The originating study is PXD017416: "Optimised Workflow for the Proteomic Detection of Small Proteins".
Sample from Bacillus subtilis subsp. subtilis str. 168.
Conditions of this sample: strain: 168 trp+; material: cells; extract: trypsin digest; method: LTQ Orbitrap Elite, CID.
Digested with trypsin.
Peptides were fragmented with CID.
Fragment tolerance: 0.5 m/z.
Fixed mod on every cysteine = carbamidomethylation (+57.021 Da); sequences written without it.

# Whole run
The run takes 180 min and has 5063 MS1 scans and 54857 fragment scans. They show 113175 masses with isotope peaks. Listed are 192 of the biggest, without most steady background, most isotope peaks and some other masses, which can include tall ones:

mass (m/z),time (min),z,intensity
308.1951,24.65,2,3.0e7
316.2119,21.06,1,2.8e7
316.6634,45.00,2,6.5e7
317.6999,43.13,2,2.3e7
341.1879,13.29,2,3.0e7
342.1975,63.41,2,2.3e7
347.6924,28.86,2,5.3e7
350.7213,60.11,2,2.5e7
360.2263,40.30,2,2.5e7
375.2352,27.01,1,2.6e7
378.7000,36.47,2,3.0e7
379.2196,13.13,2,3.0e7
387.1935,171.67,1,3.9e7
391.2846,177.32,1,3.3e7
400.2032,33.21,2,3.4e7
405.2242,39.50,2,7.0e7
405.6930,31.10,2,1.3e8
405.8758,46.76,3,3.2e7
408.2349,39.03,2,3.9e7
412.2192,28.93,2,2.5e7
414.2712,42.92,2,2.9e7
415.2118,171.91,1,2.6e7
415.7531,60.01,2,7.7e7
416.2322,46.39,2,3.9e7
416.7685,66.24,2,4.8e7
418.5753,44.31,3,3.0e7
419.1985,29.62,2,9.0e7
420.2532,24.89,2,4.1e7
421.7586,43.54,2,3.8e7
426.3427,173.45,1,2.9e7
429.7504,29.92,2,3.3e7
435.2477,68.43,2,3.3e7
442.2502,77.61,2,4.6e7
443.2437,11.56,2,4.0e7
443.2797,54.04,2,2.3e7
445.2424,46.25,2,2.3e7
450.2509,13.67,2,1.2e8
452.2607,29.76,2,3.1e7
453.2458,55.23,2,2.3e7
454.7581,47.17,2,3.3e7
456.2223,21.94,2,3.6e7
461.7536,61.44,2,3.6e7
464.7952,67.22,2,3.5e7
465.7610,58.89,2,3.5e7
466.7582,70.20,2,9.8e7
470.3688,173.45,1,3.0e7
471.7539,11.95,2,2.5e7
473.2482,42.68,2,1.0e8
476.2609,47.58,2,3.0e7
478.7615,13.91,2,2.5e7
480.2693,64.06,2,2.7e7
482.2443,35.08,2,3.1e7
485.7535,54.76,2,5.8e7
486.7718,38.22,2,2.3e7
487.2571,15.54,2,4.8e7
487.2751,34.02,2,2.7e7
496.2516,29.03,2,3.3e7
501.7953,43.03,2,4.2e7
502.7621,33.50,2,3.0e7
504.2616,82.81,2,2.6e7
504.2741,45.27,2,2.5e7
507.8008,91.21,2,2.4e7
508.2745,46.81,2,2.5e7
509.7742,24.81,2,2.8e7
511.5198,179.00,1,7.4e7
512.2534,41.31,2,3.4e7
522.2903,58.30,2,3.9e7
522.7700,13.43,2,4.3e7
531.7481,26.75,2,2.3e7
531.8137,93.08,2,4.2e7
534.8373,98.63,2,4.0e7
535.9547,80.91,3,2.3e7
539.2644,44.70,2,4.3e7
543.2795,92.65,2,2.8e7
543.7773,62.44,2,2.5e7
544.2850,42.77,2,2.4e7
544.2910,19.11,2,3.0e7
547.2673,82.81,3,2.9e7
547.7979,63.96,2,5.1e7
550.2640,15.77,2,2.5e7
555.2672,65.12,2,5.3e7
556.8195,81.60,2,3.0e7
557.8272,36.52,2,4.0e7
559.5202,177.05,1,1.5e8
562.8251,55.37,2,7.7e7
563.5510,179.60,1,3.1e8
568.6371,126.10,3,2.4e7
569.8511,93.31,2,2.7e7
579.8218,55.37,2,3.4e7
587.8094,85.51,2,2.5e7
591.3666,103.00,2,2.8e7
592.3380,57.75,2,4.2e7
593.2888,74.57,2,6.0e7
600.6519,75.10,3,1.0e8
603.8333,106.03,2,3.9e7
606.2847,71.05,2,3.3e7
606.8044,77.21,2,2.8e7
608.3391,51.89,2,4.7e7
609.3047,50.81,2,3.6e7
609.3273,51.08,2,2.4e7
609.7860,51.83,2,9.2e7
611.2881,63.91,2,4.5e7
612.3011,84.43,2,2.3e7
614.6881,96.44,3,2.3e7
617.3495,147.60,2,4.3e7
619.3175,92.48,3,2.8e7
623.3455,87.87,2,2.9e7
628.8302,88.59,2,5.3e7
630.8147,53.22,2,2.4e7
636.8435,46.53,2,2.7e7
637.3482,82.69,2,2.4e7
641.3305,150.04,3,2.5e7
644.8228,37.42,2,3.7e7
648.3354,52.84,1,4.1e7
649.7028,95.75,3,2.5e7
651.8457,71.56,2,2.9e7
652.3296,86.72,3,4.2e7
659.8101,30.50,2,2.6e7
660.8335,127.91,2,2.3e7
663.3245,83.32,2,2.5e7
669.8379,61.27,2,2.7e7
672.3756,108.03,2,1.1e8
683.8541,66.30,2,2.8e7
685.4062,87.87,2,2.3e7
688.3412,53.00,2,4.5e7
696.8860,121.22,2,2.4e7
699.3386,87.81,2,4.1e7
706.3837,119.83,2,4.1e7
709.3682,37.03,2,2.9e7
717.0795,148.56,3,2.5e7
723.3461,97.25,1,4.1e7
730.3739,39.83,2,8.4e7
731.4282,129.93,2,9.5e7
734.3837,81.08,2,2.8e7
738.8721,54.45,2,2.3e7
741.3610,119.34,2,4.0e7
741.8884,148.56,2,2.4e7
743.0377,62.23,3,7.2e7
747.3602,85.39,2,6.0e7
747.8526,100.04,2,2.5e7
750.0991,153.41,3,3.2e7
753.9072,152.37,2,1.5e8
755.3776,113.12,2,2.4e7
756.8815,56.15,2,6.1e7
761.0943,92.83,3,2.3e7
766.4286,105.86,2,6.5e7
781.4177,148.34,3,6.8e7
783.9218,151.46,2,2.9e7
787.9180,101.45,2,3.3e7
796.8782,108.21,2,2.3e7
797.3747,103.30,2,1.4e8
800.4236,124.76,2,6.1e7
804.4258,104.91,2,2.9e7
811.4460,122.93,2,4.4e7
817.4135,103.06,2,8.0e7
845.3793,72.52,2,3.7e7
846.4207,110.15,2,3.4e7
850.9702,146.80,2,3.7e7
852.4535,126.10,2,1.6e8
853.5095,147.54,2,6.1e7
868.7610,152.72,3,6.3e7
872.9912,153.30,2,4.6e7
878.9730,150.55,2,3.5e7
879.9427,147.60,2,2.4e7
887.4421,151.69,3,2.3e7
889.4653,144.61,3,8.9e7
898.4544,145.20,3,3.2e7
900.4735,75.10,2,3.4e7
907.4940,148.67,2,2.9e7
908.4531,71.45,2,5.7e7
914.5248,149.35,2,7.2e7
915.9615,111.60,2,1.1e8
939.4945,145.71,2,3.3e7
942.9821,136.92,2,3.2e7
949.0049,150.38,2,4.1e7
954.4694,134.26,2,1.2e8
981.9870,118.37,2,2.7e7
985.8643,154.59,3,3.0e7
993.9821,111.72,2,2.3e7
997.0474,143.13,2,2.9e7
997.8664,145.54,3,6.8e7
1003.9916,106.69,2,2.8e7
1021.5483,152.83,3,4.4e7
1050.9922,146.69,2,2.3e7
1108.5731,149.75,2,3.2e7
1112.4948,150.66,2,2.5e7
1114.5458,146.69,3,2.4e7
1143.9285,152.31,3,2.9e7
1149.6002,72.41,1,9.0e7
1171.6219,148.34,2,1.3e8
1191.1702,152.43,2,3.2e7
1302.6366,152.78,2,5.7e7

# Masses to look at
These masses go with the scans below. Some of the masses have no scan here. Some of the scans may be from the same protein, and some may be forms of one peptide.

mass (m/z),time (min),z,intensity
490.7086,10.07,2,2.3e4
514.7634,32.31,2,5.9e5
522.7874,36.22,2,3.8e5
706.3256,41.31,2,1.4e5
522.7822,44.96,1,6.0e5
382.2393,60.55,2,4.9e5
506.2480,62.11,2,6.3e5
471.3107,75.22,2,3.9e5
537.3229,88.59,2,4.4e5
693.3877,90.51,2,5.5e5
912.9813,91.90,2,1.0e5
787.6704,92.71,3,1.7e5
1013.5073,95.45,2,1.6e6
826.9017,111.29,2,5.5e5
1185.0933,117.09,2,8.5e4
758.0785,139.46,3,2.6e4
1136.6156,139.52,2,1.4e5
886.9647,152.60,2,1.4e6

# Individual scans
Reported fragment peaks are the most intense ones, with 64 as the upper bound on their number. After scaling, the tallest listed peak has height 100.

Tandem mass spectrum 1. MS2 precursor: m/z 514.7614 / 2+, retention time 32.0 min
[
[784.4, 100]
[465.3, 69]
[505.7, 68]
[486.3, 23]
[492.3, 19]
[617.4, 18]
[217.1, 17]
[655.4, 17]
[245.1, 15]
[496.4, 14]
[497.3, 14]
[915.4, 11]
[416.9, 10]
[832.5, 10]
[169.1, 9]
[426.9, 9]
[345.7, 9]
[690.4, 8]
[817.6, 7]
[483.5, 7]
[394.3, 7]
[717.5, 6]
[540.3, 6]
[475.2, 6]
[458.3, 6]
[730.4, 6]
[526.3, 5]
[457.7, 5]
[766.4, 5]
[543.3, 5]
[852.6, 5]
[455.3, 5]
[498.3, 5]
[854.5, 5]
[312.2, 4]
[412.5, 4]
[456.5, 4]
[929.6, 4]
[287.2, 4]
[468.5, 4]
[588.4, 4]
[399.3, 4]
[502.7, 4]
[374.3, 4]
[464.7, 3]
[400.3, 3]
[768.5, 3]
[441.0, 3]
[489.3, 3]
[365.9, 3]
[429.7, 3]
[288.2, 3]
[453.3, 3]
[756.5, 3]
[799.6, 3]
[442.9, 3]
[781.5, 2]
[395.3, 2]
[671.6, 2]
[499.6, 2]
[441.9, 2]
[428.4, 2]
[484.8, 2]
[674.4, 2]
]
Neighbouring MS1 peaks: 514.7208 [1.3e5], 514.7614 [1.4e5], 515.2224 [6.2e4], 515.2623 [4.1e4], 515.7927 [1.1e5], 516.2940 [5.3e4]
Candidate peptides:
  VPDELYHR 99%
Protein: Uncharacterized protein YdfG (ydfG, P96684)
Assignments:
169.1,a2
416.9,y6(2+)
458.3,y3-17
465.3,y7(2+)
475.2,y3
505.7,prec-18(2+)
588.4,y4
832.5,y6
854.5,b7
929.6,y7

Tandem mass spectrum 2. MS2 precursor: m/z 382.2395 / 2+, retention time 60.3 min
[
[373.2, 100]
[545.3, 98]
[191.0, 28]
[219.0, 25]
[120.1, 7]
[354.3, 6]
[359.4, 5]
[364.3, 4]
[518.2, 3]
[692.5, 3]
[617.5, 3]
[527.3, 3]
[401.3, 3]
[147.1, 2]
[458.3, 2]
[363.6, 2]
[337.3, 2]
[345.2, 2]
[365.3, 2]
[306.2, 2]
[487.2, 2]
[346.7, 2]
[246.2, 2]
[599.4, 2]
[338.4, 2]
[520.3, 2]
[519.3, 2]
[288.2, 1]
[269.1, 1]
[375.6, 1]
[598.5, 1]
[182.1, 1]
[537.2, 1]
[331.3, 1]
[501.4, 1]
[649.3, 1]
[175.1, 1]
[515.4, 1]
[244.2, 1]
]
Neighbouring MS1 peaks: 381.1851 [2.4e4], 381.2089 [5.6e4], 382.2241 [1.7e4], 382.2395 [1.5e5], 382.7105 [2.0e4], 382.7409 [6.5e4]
Candidate peptides:
  AFSLVVK 99%
Protein: Poly(glycerol-phosphate) alpha-glucosyltransferase (tagE, P13484)
Assignments:
120.1,Imm-F
147.1,y1
191.0,a2
219.0,b2
373.2,prec-18(2+)
401.3,b4-18
458.3,y4
518.2,b5
519.3,b5 13C
527.3,y5-18
545.3,y5
617.5,b6
692.5,y6

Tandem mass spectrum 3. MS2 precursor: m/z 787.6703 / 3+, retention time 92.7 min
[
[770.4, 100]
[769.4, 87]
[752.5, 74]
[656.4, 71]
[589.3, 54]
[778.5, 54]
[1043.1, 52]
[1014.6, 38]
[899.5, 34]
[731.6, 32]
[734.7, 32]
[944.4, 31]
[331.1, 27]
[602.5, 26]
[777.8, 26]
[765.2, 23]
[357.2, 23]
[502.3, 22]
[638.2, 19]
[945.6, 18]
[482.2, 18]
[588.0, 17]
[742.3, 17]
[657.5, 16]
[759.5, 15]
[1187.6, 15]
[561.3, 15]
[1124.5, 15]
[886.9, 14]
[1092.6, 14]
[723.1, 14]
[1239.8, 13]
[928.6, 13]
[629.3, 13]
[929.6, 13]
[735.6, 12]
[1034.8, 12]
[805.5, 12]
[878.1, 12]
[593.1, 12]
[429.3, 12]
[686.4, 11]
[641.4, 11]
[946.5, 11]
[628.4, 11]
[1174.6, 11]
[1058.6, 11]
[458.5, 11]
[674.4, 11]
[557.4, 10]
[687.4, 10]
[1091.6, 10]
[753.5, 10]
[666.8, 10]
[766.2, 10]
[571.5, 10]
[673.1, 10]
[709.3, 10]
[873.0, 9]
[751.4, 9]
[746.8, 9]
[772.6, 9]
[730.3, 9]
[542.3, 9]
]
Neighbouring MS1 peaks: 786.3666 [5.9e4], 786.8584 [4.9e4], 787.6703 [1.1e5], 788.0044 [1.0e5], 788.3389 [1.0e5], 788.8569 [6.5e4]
Candidate peptides:
  IYCLHAWNECDFYSPEEK 99%
Protein: Uncharacterized protein YdfG (ydfG, P96684)
Assignments:
502.3,y4
588.0,y9(2+)
589.3,y5
674.4,b10(2+)
709.3,y11(2+)
723.1,b11-18(2+)
731.6,b11(2+)
752.5,y6
753.5,y6 13C
805.5,b12(2+)
878.1,b13-18(2+)
886.9,b13(2+)
899.5,y7
944.4,b7
945.6,b7 13C
1014.6,y8
1043.1,y16(2+)
1058.6,b8
1124.5,y17(2+)
1174.6,y9
1187.6,b9

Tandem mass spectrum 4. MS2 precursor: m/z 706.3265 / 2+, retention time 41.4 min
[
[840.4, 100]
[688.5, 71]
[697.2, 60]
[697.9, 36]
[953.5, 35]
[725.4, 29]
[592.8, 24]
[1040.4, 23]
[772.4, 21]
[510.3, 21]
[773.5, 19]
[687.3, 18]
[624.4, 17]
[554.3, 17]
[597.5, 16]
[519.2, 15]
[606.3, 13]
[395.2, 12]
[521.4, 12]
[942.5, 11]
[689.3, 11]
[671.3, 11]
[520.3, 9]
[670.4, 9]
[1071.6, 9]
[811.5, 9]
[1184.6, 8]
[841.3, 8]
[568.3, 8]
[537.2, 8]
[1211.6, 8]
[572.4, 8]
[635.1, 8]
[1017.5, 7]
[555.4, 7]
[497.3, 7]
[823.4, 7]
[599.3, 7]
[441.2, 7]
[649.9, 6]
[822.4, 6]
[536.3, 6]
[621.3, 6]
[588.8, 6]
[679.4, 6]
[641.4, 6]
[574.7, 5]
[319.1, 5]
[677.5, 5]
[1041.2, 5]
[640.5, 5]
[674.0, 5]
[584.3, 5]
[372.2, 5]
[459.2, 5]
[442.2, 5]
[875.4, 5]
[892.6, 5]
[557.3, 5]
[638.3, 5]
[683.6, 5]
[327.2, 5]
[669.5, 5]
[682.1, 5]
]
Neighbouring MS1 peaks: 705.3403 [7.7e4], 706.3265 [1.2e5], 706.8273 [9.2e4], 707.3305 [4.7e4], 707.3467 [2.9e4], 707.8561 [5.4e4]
Candidate peptides:
  LSGNSIDTNN(+0.98)GYR 98%
Protein: Poly(glycerol-phosphate) alpha-glucosyltransferase (tagE, P13484)
Assignments:
372.2,b4
395.2,y3
441.2,b5-18
459.2,b5
510.3,y4
554.3,b6-18
572.4,b6
597.5,y11-18(2+)
606.3,y5-18 or y11(2+)
624.4,y5
649.9,y12(2+)
669.5,b7-18
670.4,b7-17
687.3,b7
697.2,prec-18(2+)
725.4,y6
822.4,y7-18
823.4,y7-17
840.4,y7
841.3,y7 13C
953.5,y8
1017.5,b10
1040.4,y9
1211.6,y11

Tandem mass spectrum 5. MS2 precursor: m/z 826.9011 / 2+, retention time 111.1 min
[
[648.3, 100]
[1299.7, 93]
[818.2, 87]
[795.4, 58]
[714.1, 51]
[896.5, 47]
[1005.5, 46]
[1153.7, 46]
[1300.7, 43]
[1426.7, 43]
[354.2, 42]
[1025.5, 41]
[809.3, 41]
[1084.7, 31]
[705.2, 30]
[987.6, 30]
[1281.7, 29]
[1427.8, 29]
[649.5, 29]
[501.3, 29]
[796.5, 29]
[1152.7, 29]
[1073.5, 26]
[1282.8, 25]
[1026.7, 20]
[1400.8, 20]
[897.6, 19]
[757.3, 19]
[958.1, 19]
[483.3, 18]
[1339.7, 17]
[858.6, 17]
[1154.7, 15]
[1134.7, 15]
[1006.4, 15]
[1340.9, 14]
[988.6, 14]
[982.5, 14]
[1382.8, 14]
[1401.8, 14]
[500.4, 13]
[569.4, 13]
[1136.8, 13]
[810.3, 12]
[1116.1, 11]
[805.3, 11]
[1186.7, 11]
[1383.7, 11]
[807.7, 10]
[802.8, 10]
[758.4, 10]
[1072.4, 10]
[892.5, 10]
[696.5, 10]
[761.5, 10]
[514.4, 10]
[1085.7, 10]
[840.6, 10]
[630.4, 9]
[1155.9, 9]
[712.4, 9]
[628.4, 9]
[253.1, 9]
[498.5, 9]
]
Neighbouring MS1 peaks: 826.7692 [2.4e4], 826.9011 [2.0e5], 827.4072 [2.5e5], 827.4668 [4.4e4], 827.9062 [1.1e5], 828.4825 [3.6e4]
Candidate peptides:
  LISGEQETFFFTPH 99%
Protein: Poly(glycerol-phosphate) alpha-glucosyltransferase (tagE, P13484)
Assignments:
253.1,y2
354.2,y3
483.3,y4-18 or b5-17
500.4,b5
501.3,y4
628.4,b6
630.4,y5-18
648.3,y5
649.5,y5 13C
714.1,y12(2+)
757.3,b7
758.4,b7 13C
795.4,y6
796.5,y6 13C
818.2,prec-18(2+)
840.6,b8-18
896.5,y7
897.6,y7 13C
987.6,b9-18
988.6,b9-18 13C
1005.5,b9
1006.4,b9 13C
1025.5,y8
1026.7,y8 13C
1134.7,b10-18
1152.7,b10
1153.7,y9
1154.7,y9 13C
1281.7,b11-18
1299.7,b11
1300.7,b11 13C
1339.7,y11
1340.9,y11 13C
1400.8,b12
1401.8,b12 13C
1426.7,y12
1427.8,y12 13C

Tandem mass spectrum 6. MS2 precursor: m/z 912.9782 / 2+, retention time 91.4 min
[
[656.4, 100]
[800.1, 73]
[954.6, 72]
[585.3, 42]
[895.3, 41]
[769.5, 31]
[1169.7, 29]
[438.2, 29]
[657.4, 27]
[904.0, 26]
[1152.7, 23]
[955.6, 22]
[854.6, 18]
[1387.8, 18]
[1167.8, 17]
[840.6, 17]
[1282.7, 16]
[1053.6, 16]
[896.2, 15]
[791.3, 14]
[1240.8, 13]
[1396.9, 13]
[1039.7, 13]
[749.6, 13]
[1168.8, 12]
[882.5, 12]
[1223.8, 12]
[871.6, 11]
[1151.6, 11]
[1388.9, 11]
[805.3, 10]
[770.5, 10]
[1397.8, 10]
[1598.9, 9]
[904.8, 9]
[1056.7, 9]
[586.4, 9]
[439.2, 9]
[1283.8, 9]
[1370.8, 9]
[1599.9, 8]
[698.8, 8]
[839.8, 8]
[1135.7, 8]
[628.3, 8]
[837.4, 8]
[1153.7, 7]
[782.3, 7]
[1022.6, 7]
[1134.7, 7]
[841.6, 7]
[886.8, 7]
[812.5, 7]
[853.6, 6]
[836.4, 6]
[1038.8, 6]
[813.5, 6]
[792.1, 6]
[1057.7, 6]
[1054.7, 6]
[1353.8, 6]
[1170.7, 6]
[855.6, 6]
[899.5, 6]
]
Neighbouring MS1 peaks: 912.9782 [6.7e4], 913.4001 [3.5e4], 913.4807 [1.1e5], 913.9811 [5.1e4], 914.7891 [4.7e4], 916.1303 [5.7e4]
Candidate peptides:
  LITTNDNVNAIAFYQK 99%
Protein: Uncharacterized protein YdhI (ydhI, O05501)
Assignments:
438.2,y3
439.2,y3 13C
585.3,y4
586.4,y4 13C
656.4,y5
657.4,y5 13C
698.8,y12(2+)
749.6,y13(2+)
769.5,y6
770.5,y6 13C
800.1,y14(2+)
840.6,y7
841.6,y7 13C
853.6,b8-18
871.6,b8
904.0,prec-18(2+)
954.6,y8
955.6,y8 13C
1053.6,y9
1054.7,y9 13C
1056.7,b10
1057.7,b10 13C
1151.6,b11-18
1152.7,b11-17
1153.7,b11-17 13C
1167.8,y10
1168.8,y10 13C
1169.7,b11
1170.7,b11 13C
1240.8,b12
1282.7,y11
1283.8,y11 13C
1370.8,b13-17
1387.8,b13
1388.9,b13 13C
1396.9,y12
1397.8,y12 13C
1598.9,y14
1599.9,y14 13C

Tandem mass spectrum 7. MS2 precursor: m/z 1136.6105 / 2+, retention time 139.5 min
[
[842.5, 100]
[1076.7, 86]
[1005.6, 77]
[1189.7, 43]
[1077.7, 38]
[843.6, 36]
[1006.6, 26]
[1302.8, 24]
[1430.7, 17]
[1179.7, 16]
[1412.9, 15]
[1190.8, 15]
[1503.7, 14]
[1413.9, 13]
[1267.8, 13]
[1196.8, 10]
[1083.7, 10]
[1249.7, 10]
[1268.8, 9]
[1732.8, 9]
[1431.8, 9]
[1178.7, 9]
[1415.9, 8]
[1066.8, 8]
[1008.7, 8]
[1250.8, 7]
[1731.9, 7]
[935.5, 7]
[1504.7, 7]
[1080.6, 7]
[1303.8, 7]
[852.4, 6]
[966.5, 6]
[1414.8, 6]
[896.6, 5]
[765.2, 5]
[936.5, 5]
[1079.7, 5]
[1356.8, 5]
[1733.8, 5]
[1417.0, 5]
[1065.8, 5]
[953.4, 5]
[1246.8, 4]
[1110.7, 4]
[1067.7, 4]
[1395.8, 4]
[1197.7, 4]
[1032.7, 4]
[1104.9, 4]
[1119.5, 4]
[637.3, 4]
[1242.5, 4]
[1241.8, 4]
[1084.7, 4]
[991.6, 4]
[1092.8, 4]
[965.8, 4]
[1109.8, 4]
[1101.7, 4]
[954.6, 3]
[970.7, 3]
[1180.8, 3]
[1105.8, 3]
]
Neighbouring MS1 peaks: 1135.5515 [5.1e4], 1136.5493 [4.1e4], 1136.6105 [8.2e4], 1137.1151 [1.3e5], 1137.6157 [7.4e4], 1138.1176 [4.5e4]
Candidate peptides:
  AVSIENNELLIAYPVDVVTGR 90%
Protein: Uncharacterized protein YpfA (ypfA, P38491)
Assignments:
842.5,y8
843.6,y8 13C
970.7,b9
1005.6,y9
1006.6,y9 13C
1076.7,y10
1077.7,y10 13C
1083.7,b10
1084.7,b10 13C
1178.7,b11-18
1179.7,b11-17
1180.8,b11-17 13C
1189.7,y11
1190.8,y11 13C
1196.8,b11
1197.7,b11 13C
1249.7,b12-18
1267.8,b12
1268.8,b12 13C
1302.8,y12
1303.8,y12 13C
1412.9,b13-18
1413.9,b13-18 13C
1415.9,y13
1417.0,y13 13C
1430.7,b13
1431.8,b13 13C

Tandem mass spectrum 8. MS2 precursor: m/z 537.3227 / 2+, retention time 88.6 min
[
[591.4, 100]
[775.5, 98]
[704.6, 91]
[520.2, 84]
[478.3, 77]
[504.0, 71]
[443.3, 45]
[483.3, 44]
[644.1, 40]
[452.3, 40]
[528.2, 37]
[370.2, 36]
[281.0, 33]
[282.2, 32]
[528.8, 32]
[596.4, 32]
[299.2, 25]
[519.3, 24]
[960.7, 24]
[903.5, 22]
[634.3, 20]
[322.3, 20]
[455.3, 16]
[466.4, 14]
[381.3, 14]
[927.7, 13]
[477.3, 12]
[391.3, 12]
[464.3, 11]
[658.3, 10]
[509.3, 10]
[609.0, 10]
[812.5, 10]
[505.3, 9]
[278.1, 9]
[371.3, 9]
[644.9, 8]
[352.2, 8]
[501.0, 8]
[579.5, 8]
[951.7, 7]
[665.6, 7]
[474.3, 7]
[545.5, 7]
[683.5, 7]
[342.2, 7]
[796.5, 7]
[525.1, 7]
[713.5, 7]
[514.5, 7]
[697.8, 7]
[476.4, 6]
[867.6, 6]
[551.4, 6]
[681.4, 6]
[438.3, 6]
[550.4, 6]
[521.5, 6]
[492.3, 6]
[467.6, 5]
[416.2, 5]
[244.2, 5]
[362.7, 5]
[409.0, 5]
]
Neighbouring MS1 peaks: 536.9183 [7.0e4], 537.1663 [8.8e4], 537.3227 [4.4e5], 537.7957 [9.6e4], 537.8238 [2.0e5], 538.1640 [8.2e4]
Candidate peptides:
  LGQAIISLMK 99%
Protein: Poly(glycerol-phosphate) alpha-glucosyltransferase (tagE, P13484)
Assignments:
278.1,y2
299.2,b3
342.2,a4
352.2,b4-18
370.2,b4
371.3,b4 13C
391.3,y3
452.3,y8(2+)
455.3,a5
466.4,b5-17
478.3,y4
483.3,b5
528.2,prec-18(2+)
579.5,b6-17
591.4,y5
596.4,b6
665.6,b7-18
683.5,b7
704.6,y6
775.5,y7
796.5,b8
903.5,y8
927.7,b9
960.7,y9

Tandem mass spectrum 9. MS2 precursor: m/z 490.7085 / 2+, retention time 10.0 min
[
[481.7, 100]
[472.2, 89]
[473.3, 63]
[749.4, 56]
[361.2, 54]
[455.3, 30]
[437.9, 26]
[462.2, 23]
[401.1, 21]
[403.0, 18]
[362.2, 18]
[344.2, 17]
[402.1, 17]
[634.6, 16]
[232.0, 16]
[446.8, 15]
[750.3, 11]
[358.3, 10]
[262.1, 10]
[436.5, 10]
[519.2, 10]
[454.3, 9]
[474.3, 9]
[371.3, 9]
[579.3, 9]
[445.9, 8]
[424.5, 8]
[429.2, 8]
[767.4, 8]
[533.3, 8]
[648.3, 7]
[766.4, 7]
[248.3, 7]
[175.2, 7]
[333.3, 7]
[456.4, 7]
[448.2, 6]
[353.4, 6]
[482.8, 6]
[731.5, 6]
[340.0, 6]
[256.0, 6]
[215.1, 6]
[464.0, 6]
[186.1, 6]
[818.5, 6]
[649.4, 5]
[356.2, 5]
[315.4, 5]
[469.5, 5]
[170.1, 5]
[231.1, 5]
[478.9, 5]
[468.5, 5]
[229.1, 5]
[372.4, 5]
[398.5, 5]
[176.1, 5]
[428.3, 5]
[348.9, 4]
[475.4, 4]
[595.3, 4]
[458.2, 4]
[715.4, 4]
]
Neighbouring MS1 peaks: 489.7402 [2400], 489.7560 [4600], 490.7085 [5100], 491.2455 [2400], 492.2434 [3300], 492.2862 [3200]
Candidate peptides:
  ACDTAEASR 99%
Protein: Molybdopterin molybdenumtransferase (moeA, O31703)
Assignments:
175.2,y1
232.0,b2
262.1,y2
333.3,y3
448.2,b4
455.3,y8(2+)
462.2,y4
481.7,prec-18(2+)
519.2,b5
533.3,y5
648.3,b6
749.4,y7
750.3,y7 13C

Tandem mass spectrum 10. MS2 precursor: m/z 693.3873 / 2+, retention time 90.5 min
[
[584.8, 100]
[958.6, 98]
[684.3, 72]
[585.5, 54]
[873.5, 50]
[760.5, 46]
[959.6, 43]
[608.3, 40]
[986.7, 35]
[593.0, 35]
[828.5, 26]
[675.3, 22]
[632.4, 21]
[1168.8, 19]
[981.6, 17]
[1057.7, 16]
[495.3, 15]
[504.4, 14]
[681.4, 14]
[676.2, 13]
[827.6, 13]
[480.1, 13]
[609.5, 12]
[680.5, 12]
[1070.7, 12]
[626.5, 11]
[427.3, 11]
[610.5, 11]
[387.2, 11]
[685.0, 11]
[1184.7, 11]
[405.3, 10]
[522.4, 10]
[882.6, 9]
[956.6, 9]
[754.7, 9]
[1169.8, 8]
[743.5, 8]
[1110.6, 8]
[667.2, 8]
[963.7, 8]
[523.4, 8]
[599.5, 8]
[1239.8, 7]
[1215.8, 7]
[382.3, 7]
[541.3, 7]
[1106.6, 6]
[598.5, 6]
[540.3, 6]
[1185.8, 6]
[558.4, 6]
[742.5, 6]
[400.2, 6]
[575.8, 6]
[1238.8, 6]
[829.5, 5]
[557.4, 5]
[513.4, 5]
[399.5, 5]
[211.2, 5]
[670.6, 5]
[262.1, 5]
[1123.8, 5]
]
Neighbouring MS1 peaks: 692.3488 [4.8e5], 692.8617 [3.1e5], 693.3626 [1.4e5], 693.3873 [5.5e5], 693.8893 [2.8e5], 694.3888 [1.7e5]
Candidate peptides:
  GIGTALLQQVEEK 99%
Protein: Uncharacterized protein YdhI (ydhI, O05501)
Assignments:
211.2,b3-17
382.3,b5-18
387.2,y3-18
400.2,b5
405.3,y3
495.3,b6-18
504.4,y4
513.4,b6
598.5,a7
599.5,y11-18(2+)
608.3,y11(2+)
626.5,b7
632.4,y5
684.3,prec-18(2+)
742.5,y6-18
743.5,y6-17
754.7,b8
760.5,y6
873.5,y7
882.6,b9
963.7,b10-18
981.6,b10
986.7,y8
1057.7,y9
1110.6,b11
1215.8,y11
1239.8,b12

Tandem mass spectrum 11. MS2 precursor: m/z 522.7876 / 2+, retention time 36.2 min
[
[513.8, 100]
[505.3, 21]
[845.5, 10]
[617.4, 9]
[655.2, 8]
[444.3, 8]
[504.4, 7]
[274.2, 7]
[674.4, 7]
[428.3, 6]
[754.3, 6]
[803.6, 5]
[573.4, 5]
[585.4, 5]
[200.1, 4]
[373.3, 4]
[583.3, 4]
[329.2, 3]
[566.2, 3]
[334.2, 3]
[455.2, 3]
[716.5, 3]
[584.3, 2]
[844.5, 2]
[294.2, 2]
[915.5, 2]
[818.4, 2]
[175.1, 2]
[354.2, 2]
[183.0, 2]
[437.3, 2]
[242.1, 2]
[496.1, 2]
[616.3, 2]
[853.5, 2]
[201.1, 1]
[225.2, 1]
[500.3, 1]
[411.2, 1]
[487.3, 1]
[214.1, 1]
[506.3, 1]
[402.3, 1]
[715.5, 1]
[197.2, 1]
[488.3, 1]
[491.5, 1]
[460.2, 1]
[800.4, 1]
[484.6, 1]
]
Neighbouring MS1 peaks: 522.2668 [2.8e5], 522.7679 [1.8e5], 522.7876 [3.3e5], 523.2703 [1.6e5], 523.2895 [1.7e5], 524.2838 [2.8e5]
Candidate peptides:
  QIETEAVVR 99%
Protein: Uncharacterized protein YpfA (ypfA, P38491)
Assignments:
274.2,y2
373.3,y3
455.2,b4-17
513.8,prec-18(2+)
573.4,y5
583.3,b5-18
674.4,y6
754.3,b7-17

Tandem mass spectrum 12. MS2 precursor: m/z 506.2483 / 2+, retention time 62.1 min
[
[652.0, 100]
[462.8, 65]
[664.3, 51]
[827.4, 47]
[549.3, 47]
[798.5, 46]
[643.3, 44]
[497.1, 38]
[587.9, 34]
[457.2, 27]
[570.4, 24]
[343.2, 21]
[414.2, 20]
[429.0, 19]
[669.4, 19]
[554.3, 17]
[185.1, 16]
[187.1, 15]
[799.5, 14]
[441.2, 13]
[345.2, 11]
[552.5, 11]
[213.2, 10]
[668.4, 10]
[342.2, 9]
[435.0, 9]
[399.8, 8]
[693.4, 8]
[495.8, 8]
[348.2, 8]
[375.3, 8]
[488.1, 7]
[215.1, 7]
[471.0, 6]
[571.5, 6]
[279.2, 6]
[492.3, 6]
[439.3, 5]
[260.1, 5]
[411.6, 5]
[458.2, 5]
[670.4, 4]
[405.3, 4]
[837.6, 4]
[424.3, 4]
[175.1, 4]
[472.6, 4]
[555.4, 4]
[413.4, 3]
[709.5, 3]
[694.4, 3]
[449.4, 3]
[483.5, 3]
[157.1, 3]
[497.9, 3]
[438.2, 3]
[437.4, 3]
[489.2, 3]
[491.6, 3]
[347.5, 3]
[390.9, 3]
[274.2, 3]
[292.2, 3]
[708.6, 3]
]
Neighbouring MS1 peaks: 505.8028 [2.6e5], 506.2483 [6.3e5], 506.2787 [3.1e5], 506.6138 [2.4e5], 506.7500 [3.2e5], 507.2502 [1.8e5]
Candidate peptides:
  SPYDGFAVR 99%
Protein: Molybdopterin molybdenumtransferase (moeA, O31703)
Assignments:
175.1,y1
185.1,b2
274.2,y2
345.2,y3
348.2,b3
414.2,y7(2+)
462.8,y8(2+)
492.3,y4
497.1,prec-18(2+)
549.3,y5
664.3,y6
827.4,y7

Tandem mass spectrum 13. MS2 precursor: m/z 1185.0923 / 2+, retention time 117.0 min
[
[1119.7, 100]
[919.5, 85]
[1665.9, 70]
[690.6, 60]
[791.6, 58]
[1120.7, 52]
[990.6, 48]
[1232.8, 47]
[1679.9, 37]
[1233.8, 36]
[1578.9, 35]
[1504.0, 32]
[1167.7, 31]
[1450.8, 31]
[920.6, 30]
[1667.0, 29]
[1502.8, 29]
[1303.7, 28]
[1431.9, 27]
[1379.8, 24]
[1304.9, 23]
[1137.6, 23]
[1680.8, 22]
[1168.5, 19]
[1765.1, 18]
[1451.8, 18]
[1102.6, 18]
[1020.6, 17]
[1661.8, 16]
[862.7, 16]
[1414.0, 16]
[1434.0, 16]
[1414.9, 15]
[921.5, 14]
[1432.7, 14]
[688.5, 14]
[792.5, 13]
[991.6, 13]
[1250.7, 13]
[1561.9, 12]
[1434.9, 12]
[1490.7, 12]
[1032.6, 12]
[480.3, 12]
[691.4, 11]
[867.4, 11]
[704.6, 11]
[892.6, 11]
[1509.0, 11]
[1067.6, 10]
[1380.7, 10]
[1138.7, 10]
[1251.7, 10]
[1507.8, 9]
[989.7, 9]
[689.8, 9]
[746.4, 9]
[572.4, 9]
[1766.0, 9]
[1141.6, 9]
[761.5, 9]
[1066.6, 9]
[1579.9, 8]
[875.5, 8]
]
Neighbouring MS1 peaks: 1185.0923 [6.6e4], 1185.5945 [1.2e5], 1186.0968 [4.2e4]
Candidate peptides:
  NSNASMVYAQAIEAGATPLYLGK 99%
Protein: Molybdopterin molybdenumtransferase (moeA, O31703)
Assignments:
480.3,y4
690.6,y6
691.4,y6 13C
791.6,y7
792.5,y7 13C
862.7,y8
867.4,b8
919.5,y9
920.6,y9 13C
990.6,y10
991.6,y10 13C
1066.6,b10
1102.6,y11-17
1119.7,y11
1120.7,y11 13C
1137.6,b11
1138.7,b11 13C
1232.8,y12
1233.8,y12 13C
1250.7,b12
1251.7,b12 13C
1303.7,y13
1304.9,y13 13C
1379.8,b13
1380.7,b13 13C
1431.9,y14
1450.8,b14
1451.8,b14 13C
1490.7,b15-17
1502.8,y15
1507.8,b15
1509.0,b15 13C
1578.9,b16
1579.9,b16 13C
1661.8,b17-18
1665.9,y16
1667.0,y16 13C
1679.9,b17
1680.8,b17 13C
1765.1,y17
1766.0,y17 13C

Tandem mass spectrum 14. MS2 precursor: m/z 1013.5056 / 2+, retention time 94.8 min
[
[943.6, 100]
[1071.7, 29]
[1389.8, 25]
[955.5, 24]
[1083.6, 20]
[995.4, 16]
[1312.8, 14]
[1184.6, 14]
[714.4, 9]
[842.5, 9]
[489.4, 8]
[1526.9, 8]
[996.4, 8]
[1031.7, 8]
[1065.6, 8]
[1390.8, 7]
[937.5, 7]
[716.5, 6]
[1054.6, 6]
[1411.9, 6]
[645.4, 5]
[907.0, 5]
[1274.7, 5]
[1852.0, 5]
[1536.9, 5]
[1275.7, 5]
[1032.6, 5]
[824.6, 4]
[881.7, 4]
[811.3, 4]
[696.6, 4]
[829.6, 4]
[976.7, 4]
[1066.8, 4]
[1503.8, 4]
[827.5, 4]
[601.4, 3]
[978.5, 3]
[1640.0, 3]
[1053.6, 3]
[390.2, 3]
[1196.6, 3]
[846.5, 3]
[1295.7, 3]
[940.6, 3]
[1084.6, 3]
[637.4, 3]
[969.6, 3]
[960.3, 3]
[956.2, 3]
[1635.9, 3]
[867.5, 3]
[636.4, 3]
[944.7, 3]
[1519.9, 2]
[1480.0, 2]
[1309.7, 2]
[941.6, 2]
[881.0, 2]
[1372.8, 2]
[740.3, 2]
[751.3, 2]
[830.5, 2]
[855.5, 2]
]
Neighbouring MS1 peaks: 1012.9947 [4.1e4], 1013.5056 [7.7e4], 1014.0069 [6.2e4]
Candidate peptides:
  TDAVLDVQIQPGNEEEIR 99%
Protein: Uncharacterized protein YpfA (ypfA, P38491)
Assignments:
696.6,b7-18
714.4,b7
824.6,b8-18
829.6,y7-17
830.5,y7-17 13C
842.5,b8
846.5,y7
937.5,b9-18
943.6,y8
944.7,y8 13C
955.5,b9
1053.6,y9-18
1054.6,y9-17
1065.6,b10-18
1071.7,y9
1083.6,b10
1084.6,b10 13C
1184.6,y10
1295.7,y11-17
1312.8,y11
1411.9,y12
1526.9,y13
1640.0,y14
1852.0,b17

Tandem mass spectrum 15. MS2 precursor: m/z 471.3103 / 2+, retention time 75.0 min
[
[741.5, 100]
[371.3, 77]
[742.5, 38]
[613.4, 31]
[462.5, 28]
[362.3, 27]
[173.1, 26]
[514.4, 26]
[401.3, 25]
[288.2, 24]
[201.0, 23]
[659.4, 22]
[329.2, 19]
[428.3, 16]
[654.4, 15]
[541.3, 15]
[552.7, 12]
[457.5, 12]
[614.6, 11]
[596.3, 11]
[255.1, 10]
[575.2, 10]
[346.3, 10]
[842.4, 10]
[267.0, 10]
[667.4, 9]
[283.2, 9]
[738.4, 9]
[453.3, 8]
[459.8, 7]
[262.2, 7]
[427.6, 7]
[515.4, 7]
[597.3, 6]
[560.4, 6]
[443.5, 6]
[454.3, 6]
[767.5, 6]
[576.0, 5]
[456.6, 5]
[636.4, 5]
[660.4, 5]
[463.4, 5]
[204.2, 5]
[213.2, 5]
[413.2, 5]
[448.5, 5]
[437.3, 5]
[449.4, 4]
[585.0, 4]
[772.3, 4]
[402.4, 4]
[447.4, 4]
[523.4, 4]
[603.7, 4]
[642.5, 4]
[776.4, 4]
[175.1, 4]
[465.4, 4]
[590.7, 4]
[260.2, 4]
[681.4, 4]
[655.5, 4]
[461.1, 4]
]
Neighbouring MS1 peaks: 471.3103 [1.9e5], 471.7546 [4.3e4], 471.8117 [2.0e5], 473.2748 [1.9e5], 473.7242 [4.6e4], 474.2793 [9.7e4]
Candidate peptides:
  TVQVLLIR 99%
Protein: Molybdopterin molybdenumtransferase (moeA, O31703)
Assignments:
173.1,a2
175.1,y1
201.0,b2
288.2,y2
329.2,b3
371.3,y6(2+)
401.3,y3
402.4,y3 13C
428.3,b4
462.5,prec-18(2+)
514.4,y4
515.4,y4 13C
541.3,b5
613.4,y5
614.6,y5 13C
636.4,b6-18
654.4,b6
655.5,b6 13C
741.5,y6
742.5,y6 13C
767.5,b7

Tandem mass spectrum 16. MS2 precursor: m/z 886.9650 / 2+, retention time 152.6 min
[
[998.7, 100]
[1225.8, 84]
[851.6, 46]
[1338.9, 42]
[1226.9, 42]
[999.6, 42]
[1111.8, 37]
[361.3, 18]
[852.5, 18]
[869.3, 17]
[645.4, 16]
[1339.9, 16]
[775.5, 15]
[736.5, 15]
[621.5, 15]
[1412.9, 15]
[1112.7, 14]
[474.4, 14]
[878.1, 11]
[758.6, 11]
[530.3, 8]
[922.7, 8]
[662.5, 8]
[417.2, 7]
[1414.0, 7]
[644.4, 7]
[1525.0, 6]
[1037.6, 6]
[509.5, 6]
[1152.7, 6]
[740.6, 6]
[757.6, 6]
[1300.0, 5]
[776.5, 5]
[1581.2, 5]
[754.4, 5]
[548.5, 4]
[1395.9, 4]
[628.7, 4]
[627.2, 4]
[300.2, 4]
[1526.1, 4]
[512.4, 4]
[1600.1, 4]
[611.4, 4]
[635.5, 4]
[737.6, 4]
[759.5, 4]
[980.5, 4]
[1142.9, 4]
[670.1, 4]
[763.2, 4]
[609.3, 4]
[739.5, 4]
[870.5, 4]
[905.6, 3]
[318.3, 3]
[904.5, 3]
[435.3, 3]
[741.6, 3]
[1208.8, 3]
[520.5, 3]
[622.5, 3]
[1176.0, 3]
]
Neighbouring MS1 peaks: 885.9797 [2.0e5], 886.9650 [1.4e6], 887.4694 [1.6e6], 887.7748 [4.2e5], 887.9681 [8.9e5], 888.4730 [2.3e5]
Candidate peptides:
  FTSVINLFDDFLSVR 99%
Protein: Poly(glycerol-phosphate) alpha-glucosyltransferase (tagE, P13484)
Assignments:
318.3,b3-18
361.3,y3
435.3,b4
474.4,y4
520.5,a5
530.3,b5-18
548.5,b5
621.5,y5
622.5,y5 13C
644.4,b6-18
645.4,b6-17
662.5,b6
670.1,y11(2+)
736.5,y6
737.6,y6 13C
757.6,b7-18
758.6,b7-17
759.5,b7-17 13C
763.2,y13(2+)
775.5,b7
776.5,b7 13C
851.6,y7
852.5,y7 13C
878.1,prec-18(2+)
905.6,b8-17
922.7,b8
980.5,y8-18
998.7,y8
999.6,y8 13C
1037.6,b9
1111.8,y9
1112.7,y9 13C
1152.7,b10
1208.8,y10-17
1225.8,y10
1226.9,y10 13C
1338.9,y11
1339.9,y11 13C
1395.9,b12-17
1412.9,b12
1414.0,b12 13C
1525.0,y13
1526.1,y13 13C

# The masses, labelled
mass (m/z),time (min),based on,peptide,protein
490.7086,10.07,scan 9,ACDTAEASR,moeA
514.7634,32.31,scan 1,VPDELYHR,ydfG
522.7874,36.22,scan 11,QIETEAVVR,ypfA
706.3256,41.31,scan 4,LSGNSIDTNN(+0.98)GYR,tagE
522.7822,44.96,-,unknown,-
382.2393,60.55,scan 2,AFSLVVK,tagE
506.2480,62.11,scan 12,SPYDGFAVR,moeA
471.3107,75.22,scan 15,TVQVLLIR,moeA
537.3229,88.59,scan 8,LGQAIISLMK,tagE
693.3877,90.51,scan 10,GIGTALLQQVEEK,ydhI
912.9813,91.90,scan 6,LITTNDNVNAIAFYQK,ydhI
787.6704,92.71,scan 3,IYCLHAWNECDFYSPEEK,ydfG
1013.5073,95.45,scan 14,TDAVLDVQIQPGNEEEIR,ypfA
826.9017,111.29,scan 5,LISGEQETFFFTPH,tagE
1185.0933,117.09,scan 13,NSNASMVYAQAIEAGATPLYLGK,moeA
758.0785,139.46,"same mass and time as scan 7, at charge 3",AVSIENNELLIAYPVDVVTGR,ypfA
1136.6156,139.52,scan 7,AVSIENNELLIAYPVDVVTGR,ypfA
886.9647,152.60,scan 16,FTSVINLFDDFLSVR,tagE

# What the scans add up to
- Scans 1 and 3: 2 peptides of Uncharacterized protein YdfG (ydfG, P96684). These scans cover residues 69-86 and 103-110 of its 147 residues.
- Scans 2, 4, 5, 8 and 16: 5 peptides of Poly(glycerol-phosphate) alpha-glucosyltransferase (tagE, P13484). These scans cover residues 80-94, 317-330, 368-374, 478-487 and 640-652 of its 673 residues.
- Scans 6 and 10: 2 peptides of Uncharacterized protein YdhI (ydhI, O05501). These scans cover residues 78-90 and 101-116 of its 160 residues.
- Scans 7, 11 and 14: 3 peptides of Uncharacterized protein YpfA (ypfA, P38491). These scans cover residues 25-45, 105-122 and 163-171 of its 217 residues.
- Scans 9, 12, 13 and 15: 4 peptides of Molybdopterin molybdenumtransferase (moeA, O31703). These scans cover residues 55-72, 211-233 and 405-412 of its 430 residues.